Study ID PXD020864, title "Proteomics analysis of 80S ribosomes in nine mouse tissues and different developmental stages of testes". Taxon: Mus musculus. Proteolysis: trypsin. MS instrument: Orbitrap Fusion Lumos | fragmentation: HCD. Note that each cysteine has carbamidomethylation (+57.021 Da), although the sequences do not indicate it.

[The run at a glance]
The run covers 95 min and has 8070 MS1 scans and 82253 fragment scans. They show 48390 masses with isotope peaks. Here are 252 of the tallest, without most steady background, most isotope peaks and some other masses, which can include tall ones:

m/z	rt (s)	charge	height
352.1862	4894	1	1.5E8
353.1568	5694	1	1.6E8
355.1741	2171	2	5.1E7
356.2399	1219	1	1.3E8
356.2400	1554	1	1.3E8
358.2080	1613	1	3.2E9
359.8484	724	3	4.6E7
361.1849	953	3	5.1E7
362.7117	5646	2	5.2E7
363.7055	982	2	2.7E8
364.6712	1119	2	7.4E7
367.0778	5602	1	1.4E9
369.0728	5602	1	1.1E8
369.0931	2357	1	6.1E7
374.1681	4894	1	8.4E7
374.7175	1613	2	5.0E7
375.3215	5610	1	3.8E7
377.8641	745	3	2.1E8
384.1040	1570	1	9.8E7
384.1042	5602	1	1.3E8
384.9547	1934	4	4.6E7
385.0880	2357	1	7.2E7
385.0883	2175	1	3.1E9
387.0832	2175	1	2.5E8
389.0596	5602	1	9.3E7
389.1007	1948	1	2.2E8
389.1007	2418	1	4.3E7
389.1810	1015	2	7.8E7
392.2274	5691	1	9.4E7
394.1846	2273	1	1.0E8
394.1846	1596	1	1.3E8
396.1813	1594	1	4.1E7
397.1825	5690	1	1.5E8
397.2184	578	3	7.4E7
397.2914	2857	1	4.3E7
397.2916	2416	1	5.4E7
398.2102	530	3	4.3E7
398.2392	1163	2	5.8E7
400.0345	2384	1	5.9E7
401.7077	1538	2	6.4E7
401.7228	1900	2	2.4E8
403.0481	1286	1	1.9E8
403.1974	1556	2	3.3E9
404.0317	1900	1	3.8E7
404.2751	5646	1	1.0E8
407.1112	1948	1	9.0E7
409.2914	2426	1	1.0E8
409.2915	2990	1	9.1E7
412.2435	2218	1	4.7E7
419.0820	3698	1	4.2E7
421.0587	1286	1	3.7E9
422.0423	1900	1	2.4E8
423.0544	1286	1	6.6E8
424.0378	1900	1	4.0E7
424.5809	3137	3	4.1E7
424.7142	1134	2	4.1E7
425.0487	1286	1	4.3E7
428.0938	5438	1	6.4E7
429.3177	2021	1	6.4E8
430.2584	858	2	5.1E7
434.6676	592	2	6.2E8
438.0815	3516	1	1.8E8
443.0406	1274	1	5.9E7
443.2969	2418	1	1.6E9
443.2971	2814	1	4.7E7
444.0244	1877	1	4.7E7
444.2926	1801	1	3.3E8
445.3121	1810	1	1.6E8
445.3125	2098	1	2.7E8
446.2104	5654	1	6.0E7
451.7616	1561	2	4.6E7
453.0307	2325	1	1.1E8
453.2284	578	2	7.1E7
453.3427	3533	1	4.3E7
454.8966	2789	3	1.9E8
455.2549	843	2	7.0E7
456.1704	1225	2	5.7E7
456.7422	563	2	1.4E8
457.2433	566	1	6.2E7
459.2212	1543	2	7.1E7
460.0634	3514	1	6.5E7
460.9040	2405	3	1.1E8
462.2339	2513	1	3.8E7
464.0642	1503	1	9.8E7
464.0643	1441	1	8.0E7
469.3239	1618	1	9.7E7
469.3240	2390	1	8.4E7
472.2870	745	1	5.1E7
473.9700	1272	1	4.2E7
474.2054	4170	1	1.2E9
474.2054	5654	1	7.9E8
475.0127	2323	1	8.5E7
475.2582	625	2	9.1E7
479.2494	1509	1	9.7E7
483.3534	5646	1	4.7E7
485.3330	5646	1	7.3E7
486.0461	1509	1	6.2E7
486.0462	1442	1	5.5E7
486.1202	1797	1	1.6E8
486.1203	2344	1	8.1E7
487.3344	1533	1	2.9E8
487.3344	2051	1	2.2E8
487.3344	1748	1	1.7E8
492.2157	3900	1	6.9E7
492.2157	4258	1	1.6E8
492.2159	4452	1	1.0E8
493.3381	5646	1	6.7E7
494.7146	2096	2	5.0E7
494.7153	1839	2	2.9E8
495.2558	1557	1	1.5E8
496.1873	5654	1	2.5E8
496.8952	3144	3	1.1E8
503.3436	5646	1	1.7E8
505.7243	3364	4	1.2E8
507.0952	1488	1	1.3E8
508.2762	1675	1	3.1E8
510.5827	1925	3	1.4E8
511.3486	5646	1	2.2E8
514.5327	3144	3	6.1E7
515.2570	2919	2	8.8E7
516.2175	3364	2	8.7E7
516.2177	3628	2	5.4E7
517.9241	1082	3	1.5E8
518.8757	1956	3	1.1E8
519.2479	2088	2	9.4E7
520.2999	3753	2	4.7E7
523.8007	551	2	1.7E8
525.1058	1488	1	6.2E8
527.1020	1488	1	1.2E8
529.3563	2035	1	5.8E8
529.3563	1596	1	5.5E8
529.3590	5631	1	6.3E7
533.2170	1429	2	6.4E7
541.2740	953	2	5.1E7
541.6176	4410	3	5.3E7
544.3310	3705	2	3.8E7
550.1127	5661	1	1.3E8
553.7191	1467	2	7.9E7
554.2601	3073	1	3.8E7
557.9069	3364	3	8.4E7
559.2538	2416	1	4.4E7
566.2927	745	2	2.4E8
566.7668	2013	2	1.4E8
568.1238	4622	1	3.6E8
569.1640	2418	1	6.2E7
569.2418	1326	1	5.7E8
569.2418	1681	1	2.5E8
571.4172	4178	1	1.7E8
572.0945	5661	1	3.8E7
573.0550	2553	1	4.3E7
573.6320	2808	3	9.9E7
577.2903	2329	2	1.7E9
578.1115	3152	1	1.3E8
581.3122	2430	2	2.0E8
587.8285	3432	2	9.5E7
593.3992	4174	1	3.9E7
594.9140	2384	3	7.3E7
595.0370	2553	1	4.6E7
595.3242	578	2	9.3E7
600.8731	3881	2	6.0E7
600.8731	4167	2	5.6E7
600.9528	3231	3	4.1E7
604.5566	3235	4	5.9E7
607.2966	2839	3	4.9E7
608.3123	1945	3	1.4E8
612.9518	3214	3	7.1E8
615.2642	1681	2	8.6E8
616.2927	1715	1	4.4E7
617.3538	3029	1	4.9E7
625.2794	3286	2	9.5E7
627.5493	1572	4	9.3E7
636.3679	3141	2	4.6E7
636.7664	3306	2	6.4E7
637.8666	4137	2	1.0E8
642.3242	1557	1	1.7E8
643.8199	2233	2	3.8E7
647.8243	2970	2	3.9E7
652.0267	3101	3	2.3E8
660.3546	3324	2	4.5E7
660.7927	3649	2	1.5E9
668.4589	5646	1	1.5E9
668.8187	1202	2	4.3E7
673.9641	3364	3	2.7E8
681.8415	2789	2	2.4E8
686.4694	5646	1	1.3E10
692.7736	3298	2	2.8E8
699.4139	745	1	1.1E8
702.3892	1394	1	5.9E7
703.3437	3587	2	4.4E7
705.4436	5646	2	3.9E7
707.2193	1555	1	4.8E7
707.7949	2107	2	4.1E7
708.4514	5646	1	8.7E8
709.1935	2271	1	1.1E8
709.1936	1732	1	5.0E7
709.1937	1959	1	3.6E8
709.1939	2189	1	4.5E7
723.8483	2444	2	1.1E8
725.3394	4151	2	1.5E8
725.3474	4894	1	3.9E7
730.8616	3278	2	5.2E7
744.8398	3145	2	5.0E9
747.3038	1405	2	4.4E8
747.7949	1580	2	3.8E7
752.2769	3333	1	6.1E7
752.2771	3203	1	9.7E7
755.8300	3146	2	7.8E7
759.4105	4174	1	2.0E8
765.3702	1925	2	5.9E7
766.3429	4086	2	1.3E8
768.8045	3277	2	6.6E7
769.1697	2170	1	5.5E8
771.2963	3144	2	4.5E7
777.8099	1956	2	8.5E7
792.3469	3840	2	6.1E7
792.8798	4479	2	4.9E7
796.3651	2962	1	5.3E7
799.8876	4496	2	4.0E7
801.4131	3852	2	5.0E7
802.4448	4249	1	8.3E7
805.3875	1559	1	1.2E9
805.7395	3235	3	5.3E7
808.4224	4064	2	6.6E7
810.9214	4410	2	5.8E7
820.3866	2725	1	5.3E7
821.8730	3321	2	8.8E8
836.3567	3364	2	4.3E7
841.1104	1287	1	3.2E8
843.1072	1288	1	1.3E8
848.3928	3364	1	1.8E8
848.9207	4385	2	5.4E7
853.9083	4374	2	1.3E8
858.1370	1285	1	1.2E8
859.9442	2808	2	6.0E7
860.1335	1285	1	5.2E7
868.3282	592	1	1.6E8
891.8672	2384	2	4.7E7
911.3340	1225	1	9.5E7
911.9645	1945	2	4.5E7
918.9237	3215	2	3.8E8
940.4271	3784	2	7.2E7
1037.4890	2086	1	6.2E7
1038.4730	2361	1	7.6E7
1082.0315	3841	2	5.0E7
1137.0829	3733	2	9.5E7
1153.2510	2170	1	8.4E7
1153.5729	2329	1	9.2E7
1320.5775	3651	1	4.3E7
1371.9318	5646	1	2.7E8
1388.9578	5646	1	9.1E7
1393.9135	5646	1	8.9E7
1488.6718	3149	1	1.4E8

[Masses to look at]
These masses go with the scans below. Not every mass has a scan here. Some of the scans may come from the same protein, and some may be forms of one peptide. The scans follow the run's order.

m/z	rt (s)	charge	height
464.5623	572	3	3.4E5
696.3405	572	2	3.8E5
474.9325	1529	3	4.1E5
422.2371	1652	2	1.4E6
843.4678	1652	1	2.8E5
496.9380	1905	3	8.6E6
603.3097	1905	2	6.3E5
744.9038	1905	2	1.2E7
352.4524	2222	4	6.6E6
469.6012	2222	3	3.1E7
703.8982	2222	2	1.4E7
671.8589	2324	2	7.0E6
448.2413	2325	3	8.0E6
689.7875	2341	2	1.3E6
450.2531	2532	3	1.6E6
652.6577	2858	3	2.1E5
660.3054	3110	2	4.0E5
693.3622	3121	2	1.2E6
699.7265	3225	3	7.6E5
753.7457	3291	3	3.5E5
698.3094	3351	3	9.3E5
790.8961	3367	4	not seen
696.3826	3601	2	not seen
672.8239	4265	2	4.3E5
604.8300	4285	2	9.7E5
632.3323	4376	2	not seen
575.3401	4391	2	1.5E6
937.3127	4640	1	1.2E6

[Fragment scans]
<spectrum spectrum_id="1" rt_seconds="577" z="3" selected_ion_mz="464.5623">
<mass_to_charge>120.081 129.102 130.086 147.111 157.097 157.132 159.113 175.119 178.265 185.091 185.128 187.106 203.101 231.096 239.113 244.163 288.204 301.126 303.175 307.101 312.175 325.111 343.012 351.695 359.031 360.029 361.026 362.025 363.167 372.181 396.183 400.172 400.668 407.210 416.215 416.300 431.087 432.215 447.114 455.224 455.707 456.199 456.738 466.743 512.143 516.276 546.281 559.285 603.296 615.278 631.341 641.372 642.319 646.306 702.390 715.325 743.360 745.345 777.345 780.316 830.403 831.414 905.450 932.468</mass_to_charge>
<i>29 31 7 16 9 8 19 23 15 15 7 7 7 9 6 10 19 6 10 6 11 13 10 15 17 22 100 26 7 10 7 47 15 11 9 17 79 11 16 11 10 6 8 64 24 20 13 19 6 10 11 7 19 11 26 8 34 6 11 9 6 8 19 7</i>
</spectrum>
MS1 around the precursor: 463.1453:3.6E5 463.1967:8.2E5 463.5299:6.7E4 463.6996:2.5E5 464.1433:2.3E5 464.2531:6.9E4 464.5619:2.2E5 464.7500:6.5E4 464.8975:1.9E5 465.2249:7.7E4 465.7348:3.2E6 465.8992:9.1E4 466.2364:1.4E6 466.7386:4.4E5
Rank 1: EGSSVTEAAKEQR - 99%
Source protein: Band 4.1-like protein 3 (Epb41l3, Q9WV92)
Fragment assignments:
175.119,y(1)
303.175,y(2)
432.215,y(3)
631.341,y(5)
702.390,y(6)
351.695,y(6)++
831.414,y(7)
416.215,y(7)++
932.468,y(8)
466.743,y(8)++
516.276,y(9)++
603.296,y(11)++
407.210,y(7)-H2O++

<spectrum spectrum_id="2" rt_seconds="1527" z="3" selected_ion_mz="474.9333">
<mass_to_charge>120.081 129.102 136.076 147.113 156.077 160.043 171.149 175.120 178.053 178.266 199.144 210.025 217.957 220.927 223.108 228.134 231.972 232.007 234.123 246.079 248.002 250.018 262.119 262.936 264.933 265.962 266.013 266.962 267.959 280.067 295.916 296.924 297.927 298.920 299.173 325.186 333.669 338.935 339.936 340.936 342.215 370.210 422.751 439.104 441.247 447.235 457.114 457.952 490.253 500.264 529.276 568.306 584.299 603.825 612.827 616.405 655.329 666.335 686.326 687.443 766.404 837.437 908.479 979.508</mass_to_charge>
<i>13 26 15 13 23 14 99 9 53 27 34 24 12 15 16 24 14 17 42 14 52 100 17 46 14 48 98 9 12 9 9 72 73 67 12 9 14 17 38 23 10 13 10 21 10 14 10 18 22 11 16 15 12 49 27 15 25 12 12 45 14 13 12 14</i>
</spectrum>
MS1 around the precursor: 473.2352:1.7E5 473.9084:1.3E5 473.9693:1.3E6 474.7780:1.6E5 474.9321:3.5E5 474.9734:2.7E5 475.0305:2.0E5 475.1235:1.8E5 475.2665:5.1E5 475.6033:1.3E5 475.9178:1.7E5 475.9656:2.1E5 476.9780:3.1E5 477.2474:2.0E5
Rank 1: VVAGVATALGHKYH - 90%
Source protein: a variant or close relative of Beta-globin (Hbb-bs, A8DUK4)
Fragment assignments:
156.077,y(1)
447.235,y(3)
584.299,y(4)
612.827,y(12)++
199.144,b(2)
908.479,y(8)-H2O
979.508,y(9)-H2O
568.306,y(11)-H2O++
603.825,y(12)-H2O++
171.149,a(2)
228.134,VAG internal
299.173,AGVA internal
136.076,immonium Y

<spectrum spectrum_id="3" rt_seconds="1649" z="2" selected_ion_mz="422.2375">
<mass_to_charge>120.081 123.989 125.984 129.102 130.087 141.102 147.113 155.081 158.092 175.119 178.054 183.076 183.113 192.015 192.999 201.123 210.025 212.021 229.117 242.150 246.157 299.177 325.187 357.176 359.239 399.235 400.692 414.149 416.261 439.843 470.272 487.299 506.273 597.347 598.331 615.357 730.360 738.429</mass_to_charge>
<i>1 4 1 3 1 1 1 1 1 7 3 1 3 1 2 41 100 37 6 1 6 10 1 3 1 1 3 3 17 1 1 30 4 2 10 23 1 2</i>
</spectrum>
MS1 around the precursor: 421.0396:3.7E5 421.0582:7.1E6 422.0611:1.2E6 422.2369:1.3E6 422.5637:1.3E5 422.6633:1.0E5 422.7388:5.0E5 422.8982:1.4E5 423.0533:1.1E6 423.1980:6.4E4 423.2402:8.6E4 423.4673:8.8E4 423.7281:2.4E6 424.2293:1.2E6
Rank 1: DLQAGLAR - 99%
Source protein: Neurochondrin (Ncdn, Q9Z0E0)
Fragment assignments:
175.119,y(1)
246.157,y(2)
359.239,y(3)
416.261,y(4)
487.299,y(5)
615.357,y(6)
229.117,b(2)
357.176,b(3)
158.092,y(1)-NH3
399.235,y(4)-NH3
470.272,y(5)-NH3
201.123,a(2)
242.150,LQ internal

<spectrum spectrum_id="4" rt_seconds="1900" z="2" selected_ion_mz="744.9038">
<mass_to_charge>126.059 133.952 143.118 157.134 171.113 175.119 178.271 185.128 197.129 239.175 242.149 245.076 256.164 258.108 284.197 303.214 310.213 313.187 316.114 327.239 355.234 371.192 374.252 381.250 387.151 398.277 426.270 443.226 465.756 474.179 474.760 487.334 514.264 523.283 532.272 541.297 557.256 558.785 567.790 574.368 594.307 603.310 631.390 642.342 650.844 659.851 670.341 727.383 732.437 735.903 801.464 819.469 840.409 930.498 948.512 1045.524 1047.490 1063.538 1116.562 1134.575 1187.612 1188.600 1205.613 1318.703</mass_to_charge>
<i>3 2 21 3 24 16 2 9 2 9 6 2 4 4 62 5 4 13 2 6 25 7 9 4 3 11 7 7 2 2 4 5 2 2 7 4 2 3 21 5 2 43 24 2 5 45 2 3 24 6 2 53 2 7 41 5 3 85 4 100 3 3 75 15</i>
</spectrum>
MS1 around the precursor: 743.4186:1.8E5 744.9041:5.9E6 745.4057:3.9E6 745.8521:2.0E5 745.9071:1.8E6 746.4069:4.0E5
Rank 1: GILAADESTGSIAKR - 99%
Source protein: Fructose-bisphosphate aldolase A (Aldoa, P05064)
Fragment assignments:
175.119,y(1)
303.214,y(2)
374.252,y(3)
487.334,y(4)
574.368,y(5)
631.390,y(6)
732.437,y(7)
819.469,y(8)
948.512,y(9)
474.760,y(9)++
1063.538,y(10)
532.272,y(10)++
1134.575,y(11)
567.790,y(11)++
1205.613,y(12)
603.310,y(12)++
1318.703,y(13)
659.851,y(13)++
171.113,b(2)
284.197,b(3)
355.234,b(4)
426.270,b(5)
541.297,b(6)
670.341,b(7)
801.464,y(8)-H2O
930.498,y(9)-H2O
465.756,y(9)-H2O++
1045.524,y(10)-H2O
1116.562,y(11)-H2O
558.785,y(11)-H2O++
1187.612,y(12)-H2O
594.307,y(12)-H2O++
650.844,y(13)-H2O++
523.283,b(6)-H2O
840.409,b(9)-H2O
143.118,a(2)
327.239,a(4)
398.277,a(5)
642.342,a(7)
735.903,p-H2O++
157.134,LA-CO internal
185.128,LA internal
245.076,DE internal
256.164,LAA internal
258.108,AAD internal
316.114,ADE internal
371.192,LAAD internal
387.151,AADE internal

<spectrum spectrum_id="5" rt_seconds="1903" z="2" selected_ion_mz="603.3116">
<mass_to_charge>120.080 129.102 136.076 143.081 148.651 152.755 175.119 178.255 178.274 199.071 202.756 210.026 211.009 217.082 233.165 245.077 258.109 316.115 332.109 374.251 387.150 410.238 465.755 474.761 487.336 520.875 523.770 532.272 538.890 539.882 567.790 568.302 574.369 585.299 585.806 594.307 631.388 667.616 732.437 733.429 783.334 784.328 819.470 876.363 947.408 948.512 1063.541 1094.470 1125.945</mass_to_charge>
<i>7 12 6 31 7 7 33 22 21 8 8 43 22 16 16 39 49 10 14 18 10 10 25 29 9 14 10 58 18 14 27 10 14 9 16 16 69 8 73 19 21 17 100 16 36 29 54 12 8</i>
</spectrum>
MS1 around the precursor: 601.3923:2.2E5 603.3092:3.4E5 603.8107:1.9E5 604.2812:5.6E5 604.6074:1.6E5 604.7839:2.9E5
Compared with scan 4, the neutral mass is about 283.18 Da lighter. The two peak together, so the shorter may have broken off the longer in the ion source. Recurring here: scan 4's y(6), y(7), y(8), y(9), y(9)++, y(10), y(10)++ and y(11)++. Shifted by that mass: scan 4's b(5) to 143.081 (b(2) here), b(6) to 258.109 (b(3) here), b(7) to 387.150 (b(4) here).
Rank 1: AADESTGSIAKR - 99%
Source protein: Fructose-bisphosphate aldolase A (Aldoa, P05064)
Fragment assignments:
175.119,y(1)
374.251,y(3)
487.336,y(4)
574.369,y(5)
631.388,y(6)
732.437,y(7)
819.470,y(8)
410.238,y(8)++
948.512,y(9)
474.761,y(9)++
1063.541,y(10)
532.272,y(10)++
567.790,y(11)++
143.081,b(2)
258.109,b(3)
387.150,b(4)
465.755,y(9)-H2O++
594.307,p-H2O++
199.071,ES-H2O internal
217.082,ES internal
245.077,DE internal
316.115,ADE internal
332.109,DES internal

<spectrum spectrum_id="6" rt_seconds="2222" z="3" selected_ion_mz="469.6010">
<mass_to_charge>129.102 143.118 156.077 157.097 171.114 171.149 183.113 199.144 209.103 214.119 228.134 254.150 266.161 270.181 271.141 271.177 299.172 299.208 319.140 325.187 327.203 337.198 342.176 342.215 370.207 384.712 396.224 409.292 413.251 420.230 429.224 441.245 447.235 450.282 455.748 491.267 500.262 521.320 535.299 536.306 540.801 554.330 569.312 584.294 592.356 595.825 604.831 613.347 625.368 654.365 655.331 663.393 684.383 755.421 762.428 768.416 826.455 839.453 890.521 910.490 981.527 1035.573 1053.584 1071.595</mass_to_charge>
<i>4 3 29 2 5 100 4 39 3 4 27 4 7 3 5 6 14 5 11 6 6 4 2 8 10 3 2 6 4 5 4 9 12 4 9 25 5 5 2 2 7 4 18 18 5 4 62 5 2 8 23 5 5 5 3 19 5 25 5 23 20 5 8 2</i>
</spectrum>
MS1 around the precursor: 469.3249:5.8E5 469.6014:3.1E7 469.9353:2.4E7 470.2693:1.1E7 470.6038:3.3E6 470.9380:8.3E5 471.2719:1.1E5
Rank 1: VVAGVAAALAHKYH - 99%
Source protein: Beta-globin (Hbb-bs, A8DUK4)
Fragment assignments:
156.077,y(1)
319.140,y(2)
447.235,y(3)
584.294,y(4)
655.331,y(5)
768.416,y(6)
384.712,y(6)++
839.453,y(7)
420.230,y(7)++
910.490,y(8)
455.748,y(8)++
981.527,y(9)
491.267,y(9)++
540.801,y(10)++
569.312,y(11)++
604.831,y(12)++
654.365,y(13)++
199.144,b(2)
270.181,b(3)
327.203,b(4)
429.224,y(3)-H2O
171.149,a(2)
299.208,a(4)
129.102,GV-CO internal
143.118,VA-CO internal
157.097,GV internal
171.114,VA internal
209.103,AH internal
214.119,AAA internal
228.134,VAG internal
266.161,HK internal
299.172,AGVA internal
337.198,AHK internal
450.282,LAHK internal
500.262,AHKY internal

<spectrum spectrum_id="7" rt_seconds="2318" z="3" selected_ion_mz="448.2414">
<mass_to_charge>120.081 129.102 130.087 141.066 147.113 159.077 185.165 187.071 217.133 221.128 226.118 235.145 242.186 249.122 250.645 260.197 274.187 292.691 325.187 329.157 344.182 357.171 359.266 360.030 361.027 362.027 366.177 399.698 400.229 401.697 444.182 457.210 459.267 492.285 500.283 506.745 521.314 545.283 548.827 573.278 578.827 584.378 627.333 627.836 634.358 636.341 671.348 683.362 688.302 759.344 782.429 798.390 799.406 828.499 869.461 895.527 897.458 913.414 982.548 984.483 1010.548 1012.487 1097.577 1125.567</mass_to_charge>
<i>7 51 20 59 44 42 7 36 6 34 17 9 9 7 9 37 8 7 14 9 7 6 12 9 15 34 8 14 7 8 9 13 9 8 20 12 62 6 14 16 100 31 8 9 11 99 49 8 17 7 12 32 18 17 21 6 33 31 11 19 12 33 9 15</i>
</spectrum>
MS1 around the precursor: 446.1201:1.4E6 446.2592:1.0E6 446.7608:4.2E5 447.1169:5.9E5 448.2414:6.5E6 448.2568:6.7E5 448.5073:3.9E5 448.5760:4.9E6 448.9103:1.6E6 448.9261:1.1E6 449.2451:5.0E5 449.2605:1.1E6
Rank 1: ADDGRPFPQVIK - 99%
Source protein: Fructose-bisphosphate aldolase A (Aldoa, P05064)
Fragment assignments:
147.113,y(1)
260.197,y(2)
359.266,y(3)
584.378,y(5)
292.691,y(5)++
828.499,y(7)
521.314,y(9)++
578.827,y(10)++
636.341,y(11)++
187.071,b(2)
759.344,b(7)
129.102,y(1)-H2O
130.087,y(1)-NH3
242.186,y(2)-H2O
627.333,y(11)-H2O++
159.077,a(2)
226.118,PQ internal
325.187,PQV internal
329.157,DGR internal
444.182,DDGR internal
120.081,immonium F
627.836,y(11)-H2O++ isotope

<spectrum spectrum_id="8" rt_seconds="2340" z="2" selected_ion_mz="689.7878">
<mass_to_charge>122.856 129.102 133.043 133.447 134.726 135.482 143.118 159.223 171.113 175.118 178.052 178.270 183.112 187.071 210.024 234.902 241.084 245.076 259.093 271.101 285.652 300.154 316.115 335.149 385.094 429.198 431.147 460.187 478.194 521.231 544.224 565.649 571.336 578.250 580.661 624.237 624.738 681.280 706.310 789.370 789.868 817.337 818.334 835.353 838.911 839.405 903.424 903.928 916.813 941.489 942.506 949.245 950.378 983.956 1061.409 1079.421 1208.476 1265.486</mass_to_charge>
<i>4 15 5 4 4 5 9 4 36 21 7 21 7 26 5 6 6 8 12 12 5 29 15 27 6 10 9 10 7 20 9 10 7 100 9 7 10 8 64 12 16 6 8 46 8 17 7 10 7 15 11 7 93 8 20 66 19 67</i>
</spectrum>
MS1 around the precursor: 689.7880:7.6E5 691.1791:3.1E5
Rank 1: LGEEDEQGWCR - 99%
Source protein: Protein kinase C and casein kinase substrate in neurons protein 1 (Pacsin1, Q61644)
Fragment assignments:
175.118,y(1)
335.149,y(2)
521.231,y(3)
578.250,y(4)
706.310,y(5)
835.353,y(6)
950.378,y(7)
1079.421,y(8)
1208.476,y(9)
1265.486,y(10)
171.113,b(2)
300.154,b(3)
429.198,b(4)
544.224,b(5)
817.337,y(6)-H2O
1061.409,y(8)-H2O
624.237,y(10)-H2O++
624.738,y(10)-NH3++
143.118,a(2)
681.280,p-NH3++
187.071,GE internal
241.084,EE-H2O internal
245.076,ED internal
259.093,EE internal
316.115,GEE internal
133.043,immonium C(cam)

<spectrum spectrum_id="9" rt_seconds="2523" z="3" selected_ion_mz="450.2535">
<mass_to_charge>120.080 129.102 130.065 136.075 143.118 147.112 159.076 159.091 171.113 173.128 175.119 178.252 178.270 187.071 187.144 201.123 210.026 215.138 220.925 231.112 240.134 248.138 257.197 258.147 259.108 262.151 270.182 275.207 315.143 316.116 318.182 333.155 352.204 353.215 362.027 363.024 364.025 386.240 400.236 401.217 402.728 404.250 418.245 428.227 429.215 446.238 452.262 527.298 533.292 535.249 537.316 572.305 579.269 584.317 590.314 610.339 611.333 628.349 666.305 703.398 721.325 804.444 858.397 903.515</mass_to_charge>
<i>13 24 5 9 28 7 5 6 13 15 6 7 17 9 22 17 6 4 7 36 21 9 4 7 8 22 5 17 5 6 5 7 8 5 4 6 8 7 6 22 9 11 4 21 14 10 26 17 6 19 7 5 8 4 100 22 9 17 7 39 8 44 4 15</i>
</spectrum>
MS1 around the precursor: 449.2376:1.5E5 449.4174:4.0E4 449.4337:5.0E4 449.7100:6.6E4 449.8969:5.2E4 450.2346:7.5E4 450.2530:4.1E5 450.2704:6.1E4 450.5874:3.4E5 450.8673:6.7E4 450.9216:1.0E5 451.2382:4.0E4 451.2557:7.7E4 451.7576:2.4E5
Rank 1: QFGIVTIGEEKK - 99%
Source protein: Neuronal membrane glycoprotein M6-a (Gpm6a, P35802)
Fragment assignments:
147.112,y(1)
275.207,y(2)
404.250,y(3)
533.292,y(4)
590.314,y(5)
703.398,y(6)
352.204,y(6)++
804.444,y(7)
402.728,y(7)++
903.515,y(8)
452.262,y(8)++
537.316,y(10)++
333.155,b(3)
446.238,b(4)
129.102,y(1)-H2O
257.197,y(2)-H2O
386.240,y(3)-H2O
258.147,y(4)-H2O++
572.305,y(5)-H2O
259.108,b(2)-NH3
315.143,b(3)-H2O
428.227,b(4)-H2O
429.215,b(4)-NH3
527.298,b(5)-H2O
628.349,b(6)-H2O
248.138,a(2)
418.245,a(4)
143.118,GI-CO internal
159.076,GE-CO internal
171.113,GI internal
173.128,VT-CO internal
187.071,GE internal
187.144,TI-CO internal
201.123,VT internal
215.138,TI internal
270.182,GIV internal
316.116,GEE internal
318.182,FGI internal
120.080,immonium F

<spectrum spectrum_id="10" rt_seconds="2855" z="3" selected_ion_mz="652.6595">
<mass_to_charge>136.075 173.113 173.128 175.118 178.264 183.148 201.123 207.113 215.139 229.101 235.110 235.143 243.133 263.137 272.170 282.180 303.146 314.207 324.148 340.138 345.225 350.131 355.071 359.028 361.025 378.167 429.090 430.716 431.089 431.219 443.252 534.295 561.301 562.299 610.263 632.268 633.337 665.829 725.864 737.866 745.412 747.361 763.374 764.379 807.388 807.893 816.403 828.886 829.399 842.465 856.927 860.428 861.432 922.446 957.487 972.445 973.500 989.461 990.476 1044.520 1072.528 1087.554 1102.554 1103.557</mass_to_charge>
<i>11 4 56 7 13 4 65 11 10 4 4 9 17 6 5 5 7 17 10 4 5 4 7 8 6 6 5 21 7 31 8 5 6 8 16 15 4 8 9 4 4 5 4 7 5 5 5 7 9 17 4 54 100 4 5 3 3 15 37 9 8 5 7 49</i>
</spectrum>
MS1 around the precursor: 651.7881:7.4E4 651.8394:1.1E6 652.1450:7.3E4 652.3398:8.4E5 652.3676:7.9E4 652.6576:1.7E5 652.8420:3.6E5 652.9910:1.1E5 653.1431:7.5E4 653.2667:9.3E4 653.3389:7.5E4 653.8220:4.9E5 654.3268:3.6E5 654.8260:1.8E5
Rank 1: ISVYYNEASSHK[+43.0058]YVPR - 85%
Source protein: Tubulin beta-3 chain (Tubb3, Q9ERD7)
Fragment assignments:
175.118,y(1)
272.170,y(2)
534.295,y(4)
842.465,y(6)
1087.554,y(9)
665.829,y(11)++
747.361,y(12)++
828.886,y(13)++
201.123,b(2)
282.180,b(3)-H2O
922.446,b(8)-H2O
173.128,a(2)
136.075,immonium Y

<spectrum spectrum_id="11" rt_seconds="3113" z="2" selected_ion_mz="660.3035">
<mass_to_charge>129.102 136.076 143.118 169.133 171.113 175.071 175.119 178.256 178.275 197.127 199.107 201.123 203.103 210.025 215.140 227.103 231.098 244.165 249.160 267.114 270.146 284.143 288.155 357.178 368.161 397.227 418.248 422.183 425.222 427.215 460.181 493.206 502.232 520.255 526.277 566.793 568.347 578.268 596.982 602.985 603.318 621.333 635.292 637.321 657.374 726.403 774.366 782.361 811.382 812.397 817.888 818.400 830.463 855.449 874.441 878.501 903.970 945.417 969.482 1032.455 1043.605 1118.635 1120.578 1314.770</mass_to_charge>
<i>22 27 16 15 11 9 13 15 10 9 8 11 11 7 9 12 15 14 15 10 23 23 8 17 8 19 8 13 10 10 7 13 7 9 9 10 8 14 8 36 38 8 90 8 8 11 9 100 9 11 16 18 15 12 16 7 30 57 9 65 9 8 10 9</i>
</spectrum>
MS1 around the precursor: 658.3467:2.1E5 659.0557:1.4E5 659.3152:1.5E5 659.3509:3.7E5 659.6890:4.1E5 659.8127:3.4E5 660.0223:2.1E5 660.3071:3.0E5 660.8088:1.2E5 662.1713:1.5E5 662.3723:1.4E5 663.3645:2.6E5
Rank 1: SSLSYFGGVCSR - 99%
Source protein: Disintegrin and metalloproteinase domain-containing protein 23 (Adam23, Q9R1V7)
Fragment assignments:
175.119,y(1)
422.183,y(3)
578.268,y(5)
635.292,y(6)
782.361,y(7)
945.417,y(8)
1032.455,y(9)
175.071,b(2)
288.155,b(3)
270.146,b(3)-H2O
357.178,b(4)-H2O
368.161,YFG internal
136.076,immonium Y

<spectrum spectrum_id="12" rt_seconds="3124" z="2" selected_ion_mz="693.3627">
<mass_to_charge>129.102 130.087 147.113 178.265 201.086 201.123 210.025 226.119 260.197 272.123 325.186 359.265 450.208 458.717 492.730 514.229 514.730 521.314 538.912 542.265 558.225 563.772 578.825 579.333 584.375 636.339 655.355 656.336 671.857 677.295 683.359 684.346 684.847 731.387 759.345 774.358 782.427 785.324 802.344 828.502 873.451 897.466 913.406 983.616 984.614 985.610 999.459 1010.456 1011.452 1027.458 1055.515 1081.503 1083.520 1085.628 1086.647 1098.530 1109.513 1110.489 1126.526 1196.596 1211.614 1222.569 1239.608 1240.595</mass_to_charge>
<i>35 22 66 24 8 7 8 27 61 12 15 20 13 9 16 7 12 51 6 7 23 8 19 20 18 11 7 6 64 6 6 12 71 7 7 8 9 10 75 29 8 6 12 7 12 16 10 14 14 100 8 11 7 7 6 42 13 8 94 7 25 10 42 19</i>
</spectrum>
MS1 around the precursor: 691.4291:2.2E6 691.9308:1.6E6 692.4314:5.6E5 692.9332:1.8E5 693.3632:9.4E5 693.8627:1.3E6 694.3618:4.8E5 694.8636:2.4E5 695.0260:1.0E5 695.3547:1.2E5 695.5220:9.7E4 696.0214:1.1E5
Compared with scan 7, the neutral mass is about 43.01 Da heavier. Recurring here: scan 7's y(1), y(2), y(3), y(5), y(7), y(9)++, y(10)++ and y(11)++. Shifted by that mass: scan 7's b(7) to 802.344.
Rank 1: [+43.0058]-ADDGRPFPQVIK - 85%
Source protein: Fructose-bisphosphate aldolase A (Aldoa, P05064)
Fragment assignments:
147.113,y(1)
260.197,y(2)
359.265,y(3)
584.375,y(5)
828.502,y(7)
521.314,y(9)++
578.825,y(10)++
636.339,y(11)++
558.225,b(5)
802.344,b(7)
450.208,b(8)++
1027.458,b(9)
514.229,b(9)++
1126.526,b(10)
563.772,b(10)++
1239.608,b(11)
129.102,y(1)-H2O
130.087,y(1)-NH3
785.324,b(7)-NH3
1109.513,b(10)-NH3
1222.569,b(11)-NH3
999.459,a(9)
1098.530,a(10)
1211.614,a(11)
684.847,p-NH3++
226.119,PQ internal
325.186,PQV internal

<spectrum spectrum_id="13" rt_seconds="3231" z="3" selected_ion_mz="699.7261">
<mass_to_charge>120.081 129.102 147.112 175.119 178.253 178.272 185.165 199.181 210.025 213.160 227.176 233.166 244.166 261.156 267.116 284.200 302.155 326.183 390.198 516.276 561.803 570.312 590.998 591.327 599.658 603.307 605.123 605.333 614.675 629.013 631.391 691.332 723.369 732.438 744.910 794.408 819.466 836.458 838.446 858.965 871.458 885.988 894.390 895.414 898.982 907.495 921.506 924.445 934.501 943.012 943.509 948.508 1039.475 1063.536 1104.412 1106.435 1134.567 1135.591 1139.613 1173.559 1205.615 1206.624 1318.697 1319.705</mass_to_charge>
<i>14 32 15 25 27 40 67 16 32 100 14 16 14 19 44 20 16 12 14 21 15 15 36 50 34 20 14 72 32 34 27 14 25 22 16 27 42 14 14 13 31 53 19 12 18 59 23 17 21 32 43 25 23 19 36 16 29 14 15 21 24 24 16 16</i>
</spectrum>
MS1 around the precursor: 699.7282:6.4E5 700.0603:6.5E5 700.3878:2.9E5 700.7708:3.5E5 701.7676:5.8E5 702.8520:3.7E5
Compared with scan 4, this peptide measures about 608.36 Da heavier. Recurring here: that scan's y(7), y(8), y(9), y(10), y(11), y(12), y(12)++ and y(13).
Rank 1: IVAPGK[+43.0058]GILAADESTGSIAKR - 90%
Source protein: Fructose-bisphosphate aldolase A (Aldoa, P05064)
Fragment assignments:
175.119,y(1)
244.166,y(4)++
631.391,y(6)
732.438,y(7)
819.466,y(8)
948.508,y(9)
1063.536,y(10)
1134.567,y(11)
1205.615,y(12)
603.307,y(12)++
1318.697,y(13)
744.910,y(15)++
858.965,y(17)++
907.495,y(18)++
605.333,y(18)+++
943.012,y(19)++
629.013,y(19)+++
213.160,b(2)
284.200,b(3)
898.982,y(18)-NH3++
934.501,y(19)-NH3++
185.165,a(2)
326.183,PGK[+43.0058] internal
943.509,y(19)++ isotope
1206.624,y(12) isotope
1319.705,y(13) isotope

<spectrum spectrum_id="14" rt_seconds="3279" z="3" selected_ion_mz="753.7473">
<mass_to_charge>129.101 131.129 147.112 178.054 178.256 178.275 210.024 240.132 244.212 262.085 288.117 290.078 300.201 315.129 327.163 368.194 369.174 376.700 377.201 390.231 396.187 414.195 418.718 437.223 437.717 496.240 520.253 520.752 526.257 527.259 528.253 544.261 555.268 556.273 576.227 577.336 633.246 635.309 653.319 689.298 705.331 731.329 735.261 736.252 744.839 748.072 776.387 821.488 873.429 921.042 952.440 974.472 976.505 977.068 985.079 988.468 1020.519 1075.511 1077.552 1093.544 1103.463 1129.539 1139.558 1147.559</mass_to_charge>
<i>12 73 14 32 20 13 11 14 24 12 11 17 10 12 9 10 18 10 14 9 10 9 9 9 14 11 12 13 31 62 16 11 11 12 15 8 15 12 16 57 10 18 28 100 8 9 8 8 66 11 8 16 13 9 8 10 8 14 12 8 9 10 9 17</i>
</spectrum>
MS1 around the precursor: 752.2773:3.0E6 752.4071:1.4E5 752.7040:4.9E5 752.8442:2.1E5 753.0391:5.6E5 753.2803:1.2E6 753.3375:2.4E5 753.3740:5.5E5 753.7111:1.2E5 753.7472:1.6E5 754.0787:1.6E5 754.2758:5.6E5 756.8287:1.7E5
Rank 1: CEQSLLKEPQKVQLVSIMK as its M+1 isotope - 60%
Source protein: Neurochondrin (Ncdn, Q9Z0E0), if the peptide is right
Fragment assignments:
147.112,y(1)
577.336,y(5)
921.042,y(16)++
985.079,y(17)++
290.078,b(2)
731.329,b(6)
988.468,b(8)
129.101,y(1)-H2O
776.387,b(13)-NH3++
262.085,a(2)

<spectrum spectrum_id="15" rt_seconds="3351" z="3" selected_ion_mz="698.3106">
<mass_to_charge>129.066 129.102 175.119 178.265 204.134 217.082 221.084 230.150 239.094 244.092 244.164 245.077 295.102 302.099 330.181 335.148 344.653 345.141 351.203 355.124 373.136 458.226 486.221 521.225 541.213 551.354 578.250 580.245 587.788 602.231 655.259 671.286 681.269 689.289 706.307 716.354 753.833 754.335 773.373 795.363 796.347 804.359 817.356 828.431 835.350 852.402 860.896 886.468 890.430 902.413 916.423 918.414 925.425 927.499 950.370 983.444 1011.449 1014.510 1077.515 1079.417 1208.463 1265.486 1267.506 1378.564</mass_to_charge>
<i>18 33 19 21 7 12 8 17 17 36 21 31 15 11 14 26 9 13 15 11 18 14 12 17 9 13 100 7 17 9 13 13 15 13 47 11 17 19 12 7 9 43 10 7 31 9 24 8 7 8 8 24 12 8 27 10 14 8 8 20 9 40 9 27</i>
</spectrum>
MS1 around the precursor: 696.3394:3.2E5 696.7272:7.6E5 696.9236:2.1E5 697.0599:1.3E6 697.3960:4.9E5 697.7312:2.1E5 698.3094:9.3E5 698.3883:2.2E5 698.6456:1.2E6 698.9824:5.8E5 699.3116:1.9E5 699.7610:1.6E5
Relative to scan 8, this peptide measures about 714.35 Da heavier. The peaks in common include that scan's y(3), y(4), y(5), y(6), y(7), y(8), y(9) and y(10). Moved by the same mass: scan 8's b(3) to 1014.510 (b(10) here).
Rank 1: AGDELTKLGEEDEQGWCR - 99%
Source protein: Protein kinase C and casein kinase substrate in neurons protein 1 (Pacsin1, Q61644)
Fragment assignments:
175.119,y(1)
335.148,y(2)
521.225,y(3)
578.250,y(4)
706.307,y(5)
835.350,y(6)
950.370,y(7)
1079.417,y(8)
1208.463,y(9)
1265.486,y(10)
1378.564,y(11)
753.833,y(12)++
804.359,y(13)++
860.896,y(14)++
925.425,y(15)++
1011.449,y(17)++
129.066,b(2)
244.092,b(3)
373.136,b(4)
486.221,b(5)
1014.510,b(10)
689.289,y(5)-NH3
345.141,y(5)-NH3++
681.269,y(11)-NH3++
795.363,y(13)-H2O++
916.423,y(15)-H2O++
355.124,b(4)-H2O
458.226,a(5)
217.082,DE-CO internal
230.150,TK internal
245.077,DE internal
302.099,GDE internal
754.335,y(12)++ isotope

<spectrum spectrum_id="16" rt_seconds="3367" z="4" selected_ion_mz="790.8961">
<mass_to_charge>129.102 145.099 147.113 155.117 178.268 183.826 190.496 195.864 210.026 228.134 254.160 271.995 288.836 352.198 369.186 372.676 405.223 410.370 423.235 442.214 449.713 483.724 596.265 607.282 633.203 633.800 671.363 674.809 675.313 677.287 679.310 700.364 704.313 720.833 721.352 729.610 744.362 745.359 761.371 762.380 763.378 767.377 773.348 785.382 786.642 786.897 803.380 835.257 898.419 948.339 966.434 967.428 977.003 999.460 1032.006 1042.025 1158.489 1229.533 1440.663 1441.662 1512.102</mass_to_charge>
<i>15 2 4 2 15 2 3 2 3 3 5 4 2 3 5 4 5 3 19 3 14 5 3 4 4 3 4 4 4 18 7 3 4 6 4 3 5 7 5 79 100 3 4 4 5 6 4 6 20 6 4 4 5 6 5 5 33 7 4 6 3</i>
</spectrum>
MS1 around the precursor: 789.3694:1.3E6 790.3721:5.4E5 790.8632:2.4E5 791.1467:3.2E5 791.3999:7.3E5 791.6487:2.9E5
Rank 1: [+43.0058]-ALSDHHVYLEGTLLKPNMVTPGHACTQK - 35%
Source protein: Fructose-bisphosphate aldolase A (Aldoa, P05064), if the peptide is right
Fragment assignments:
147.113,y(1)
607.282,y(5)
372.676,y(6)++
898.419,y(8)
449.713,y(8)++
999.460,y(9)
1440.663,y(13)
720.833,y(13)++
977.003,y(18)++
762.380,y(27)++++
228.134,b(2)
704.313,b(6)
803.380,b(7)
966.434,b(8)
483.724,b(8)++
1032.006,b(18)++
129.102,y(1)-H2O
785.382,b(7)-H2O
674.809,b(12)-H2O++
786.642,p-NH3++++
675.313,b(12)-H2O++ isotope
786.897,p-NH3++++ isotope
1441.662,y(13) isotope

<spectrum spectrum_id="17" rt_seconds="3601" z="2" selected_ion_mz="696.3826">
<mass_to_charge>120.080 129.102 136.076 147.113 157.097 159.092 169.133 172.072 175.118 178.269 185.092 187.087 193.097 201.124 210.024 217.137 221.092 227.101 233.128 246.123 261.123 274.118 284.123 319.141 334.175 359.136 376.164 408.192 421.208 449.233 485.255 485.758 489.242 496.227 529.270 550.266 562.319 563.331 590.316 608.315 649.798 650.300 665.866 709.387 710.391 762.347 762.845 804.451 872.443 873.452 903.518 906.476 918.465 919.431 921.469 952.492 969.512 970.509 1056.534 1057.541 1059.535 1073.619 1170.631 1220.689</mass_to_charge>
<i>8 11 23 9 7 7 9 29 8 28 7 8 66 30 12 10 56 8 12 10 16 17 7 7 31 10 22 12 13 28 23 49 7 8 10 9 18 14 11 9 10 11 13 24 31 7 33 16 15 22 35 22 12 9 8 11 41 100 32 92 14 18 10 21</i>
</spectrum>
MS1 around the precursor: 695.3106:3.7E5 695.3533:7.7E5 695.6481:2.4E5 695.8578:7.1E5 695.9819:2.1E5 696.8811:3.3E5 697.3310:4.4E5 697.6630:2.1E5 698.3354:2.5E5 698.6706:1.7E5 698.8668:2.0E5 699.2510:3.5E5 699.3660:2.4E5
Relative to scan 9, the neutral mass is about 43.01 Da heavier. Recurring here: scan 9's y(1), y(5), y(7) and y(8). Shifted by that mass: that scan's b(3) to 376.164, b(4) to 489.242.
Rank 1: [+43.0058]-QFGIVTIGEEKK - 90%
Source protein: Neuronal membrane glycoprotein M6-a (Gpm6a, P35802)
Fragment assignments:
147.113,y(1)
590.316,y(5)
804.451,y(7)
903.518,y(8)
1073.619,y(10)
1220.689,y(11)
172.072,b(1)
319.141,b(2)
376.164,b(3)
489.242,b(4)
129.102,y(1)-H2O
359.136,b(3)-NH3
970.509,b(9)-H2O
120.080,immonium F

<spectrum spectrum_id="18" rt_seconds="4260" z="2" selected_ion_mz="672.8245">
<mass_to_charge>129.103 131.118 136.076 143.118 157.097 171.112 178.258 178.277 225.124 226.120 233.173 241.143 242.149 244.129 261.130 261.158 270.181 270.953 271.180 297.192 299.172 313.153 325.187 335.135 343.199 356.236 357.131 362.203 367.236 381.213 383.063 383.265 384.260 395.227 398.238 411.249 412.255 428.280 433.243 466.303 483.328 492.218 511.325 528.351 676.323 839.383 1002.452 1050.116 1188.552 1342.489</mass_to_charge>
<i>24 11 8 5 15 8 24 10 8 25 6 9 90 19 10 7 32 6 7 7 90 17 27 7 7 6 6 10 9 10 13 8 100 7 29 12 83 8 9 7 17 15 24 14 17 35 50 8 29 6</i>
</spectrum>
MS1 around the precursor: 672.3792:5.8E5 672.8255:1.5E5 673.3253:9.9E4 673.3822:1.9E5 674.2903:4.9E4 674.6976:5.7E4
Rank 1: [+43.0058]-ISVYYNEATGGK - 85%
Source protein: Tubulin beta-5 chain (Tubb5, P99024)
Fragment assignments:
261.158,y(3)
362.203,y(4)
433.243,y(5)
676.323,y(7)
839.383,y(8)
1002.452,y(9)
1188.552,y(11)
157.097,b(1)
244.129,b(2)
343.199,b(3)
226.120,b(2)-H2O
325.187,b(3)-H2O
129.103,a(1)
136.076,immonium Y

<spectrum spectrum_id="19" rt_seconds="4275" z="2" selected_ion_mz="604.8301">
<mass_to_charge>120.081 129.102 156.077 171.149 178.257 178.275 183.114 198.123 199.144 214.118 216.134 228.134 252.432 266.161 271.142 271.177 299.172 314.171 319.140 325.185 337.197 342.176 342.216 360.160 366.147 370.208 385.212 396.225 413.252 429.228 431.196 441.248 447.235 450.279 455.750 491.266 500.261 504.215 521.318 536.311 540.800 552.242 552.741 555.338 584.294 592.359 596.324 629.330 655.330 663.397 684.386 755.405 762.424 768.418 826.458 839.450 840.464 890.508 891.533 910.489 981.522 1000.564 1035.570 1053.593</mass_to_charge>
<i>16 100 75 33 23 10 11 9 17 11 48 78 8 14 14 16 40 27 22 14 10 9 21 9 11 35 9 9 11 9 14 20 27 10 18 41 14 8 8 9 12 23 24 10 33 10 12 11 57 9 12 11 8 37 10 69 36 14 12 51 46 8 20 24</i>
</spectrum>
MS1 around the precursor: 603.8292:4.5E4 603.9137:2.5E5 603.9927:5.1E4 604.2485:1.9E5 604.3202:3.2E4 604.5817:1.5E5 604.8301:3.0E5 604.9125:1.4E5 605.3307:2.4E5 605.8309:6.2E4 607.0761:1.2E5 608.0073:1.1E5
Against scan 6, this peptide measures about 198.14 Da lighter. The peaks in common include scan 6's y(5), y(6), y(7), y(8), y(8)++, y(9), y(9)++ and y(10)++.
Rank 1: AGVAAALAHKYH - 99%
Source protein: Beta-globin (Hbb-bs, A8DUK4)
Fragment assignments:
156.077,y(1)
319.140,y(2)
447.235,y(3)
584.294,y(4)
655.330,y(5)
768.418,y(6)
839.450,y(7)
910.489,y(8)
455.750,y(8)++
981.522,y(9)
491.266,y(9)++
540.800,y(10)++
228.134,b(3)
299.172,b(4)
370.208,b(5)
441.248,b(6)
762.424,b(9)
1053.593,b(11)
1035.570,b(11)-H2O
271.177,a(4)
342.216,a(5)
413.252,a(6)
596.324,p-NH3++
214.118,AAA internal
266.161,HK internal
337.197,AHK internal
450.279,LAHK internal
500.261,AHKY internal

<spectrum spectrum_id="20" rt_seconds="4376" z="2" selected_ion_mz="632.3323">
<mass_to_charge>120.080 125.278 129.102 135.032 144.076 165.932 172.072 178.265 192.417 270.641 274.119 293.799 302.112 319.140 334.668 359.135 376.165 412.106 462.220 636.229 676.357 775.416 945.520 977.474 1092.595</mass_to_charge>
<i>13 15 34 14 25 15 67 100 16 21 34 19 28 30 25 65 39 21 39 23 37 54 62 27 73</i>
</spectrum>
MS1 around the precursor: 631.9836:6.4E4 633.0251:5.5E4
Relative to scan 17, the neutral mass is about 128.10 Da lighter. The peaks in common include scan 17's b(1), b(2) and b(3). Shifted by that mass: scan 17's y(5) to 462.220 (y(4) here), y(7) to 676.357 (y(6) here), y(8) to 775.416 (y(7) here), y(10) to 945.520 (y(9) here), y(11) to 1092.595 (y(10) here).
Rank 1: [+43.0058]-QFGIVTIGEEK - 80%
Source protein: Neuronal membrane glycoprotein M6-a (Gpm6a, P35802), if the peptide is right
Fragment assignments:
462.220,y(4)
676.357,y(6)
775.416,y(7)
945.520,y(9)
1092.595,y(10)
172.072,b(1)
319.140,b(2)
376.165,b(3)
129.102,y(1)-H2O
302.112,b(2)-NH3
359.135,b(3)-NH3
144.076,a(1)
120.080,immonium F

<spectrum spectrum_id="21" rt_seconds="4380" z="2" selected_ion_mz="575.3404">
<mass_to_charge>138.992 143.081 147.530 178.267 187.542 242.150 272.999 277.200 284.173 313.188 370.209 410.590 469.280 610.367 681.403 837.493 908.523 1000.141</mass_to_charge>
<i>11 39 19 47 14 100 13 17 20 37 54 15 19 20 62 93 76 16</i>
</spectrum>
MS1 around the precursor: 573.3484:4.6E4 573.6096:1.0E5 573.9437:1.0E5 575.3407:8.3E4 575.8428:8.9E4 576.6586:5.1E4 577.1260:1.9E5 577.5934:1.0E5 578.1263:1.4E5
Rank 1: [+43.0058]-VVAGVAAALAHK - 90%
Source protein: Beta-globin (Hbb-bs, A8DUK4)
Fragment assignments:
284.173,y(2)
610.367,y(6)
681.403,y(7)
837.493,y(9)
908.523,y(10)
143.081,b(1)
242.150,b(2)
313.188,b(3)
370.209,b(4)
469.280,b(5)

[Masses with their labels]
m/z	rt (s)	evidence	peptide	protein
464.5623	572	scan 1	EGSSVTEAAKEQR	Epb41l3
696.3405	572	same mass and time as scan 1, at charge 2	EGSSVTEAAKEQR	Epb41l3
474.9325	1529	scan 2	VVAGVATALGHKYH	a variant or close relative of Hbb-bs
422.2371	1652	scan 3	DLQAGLAR	Ncdn
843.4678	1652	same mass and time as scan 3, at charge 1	DLQAGLAR	Ncdn
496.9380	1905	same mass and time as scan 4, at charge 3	GILAADESTGSIAKR	Aldoa
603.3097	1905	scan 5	AADESTGSIAKR	Aldoa
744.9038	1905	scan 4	GILAADESTGSIAKR	Aldoa
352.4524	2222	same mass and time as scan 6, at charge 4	VVAGVAAALAHKYH	Hbb-bs
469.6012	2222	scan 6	VVAGVAAALAHKYH	Hbb-bs
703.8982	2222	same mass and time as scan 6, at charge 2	VVAGVAAALAHKYH	Hbb-bs
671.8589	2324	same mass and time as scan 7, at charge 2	ADDGRPFPQVIK	Aldoa
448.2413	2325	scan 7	ADDGRPFPQVIK	Aldoa
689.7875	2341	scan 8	LGEEDEQGWCR	Pacsin1
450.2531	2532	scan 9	QFGIVTIGEEKK	Gpm6a
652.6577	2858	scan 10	ISVYYNEASSHK[+43.0058]YVPR	Tubb3
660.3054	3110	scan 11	SSLSYFGGVCSR	Adam23
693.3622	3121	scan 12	[+43.0058]-ADDGRPFPQVIK	Aldoa
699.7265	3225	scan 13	IVAPGK[+43.0058]GILAADESTGSIAKR	Aldoa
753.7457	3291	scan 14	CEQSLLKEPQKVQLVSIMK as its M+1 isotope (uncertain)	Ncdn, if the peptide is right
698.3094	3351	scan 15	AGDELTKLGEEDEQGWCR	Pacsin1
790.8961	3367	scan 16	[+43.0058]-ALSDHHVYLEGTLLKPNMVTPGHACTQK (only a guess)	Aldoa, if the peptide is right
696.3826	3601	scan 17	[+43.0058]-QFGIVTIGEEKK	Gpm6a
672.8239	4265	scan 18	[+43.0058]-ISVYYNEATGGK	Tubb5
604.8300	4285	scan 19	AGVAAALAHKYH	Hbb-bs
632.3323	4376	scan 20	[+43.0058]-QFGIVTIGEEK (uncertain)	Gpm6a, if the peptide is right
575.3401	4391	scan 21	[+43.0058]-VVAGVAAALAHK	Hbb-bs
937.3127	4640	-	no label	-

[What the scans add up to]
- Scans 2, 6, 19 and 21: 4 peptides of Beta-globin (Hbb-bs, A8DUK4) or of its close relatives.
- Scans 4, 5, 7, 12 and 13: 4 peptides of Fructose-bisphosphate aldolase A (Aldoa, P05064). These scans cover residues 23-43 and 88-99 of its 364 residues. Scan 16 may belong here too.
- Scans 8 and 15: 2 peptides of Protein kinase C and casein kinase substrate in neurons protein 1 (Pacsin1, Q61644). These scans cover residues 405-422 of its 441 residues.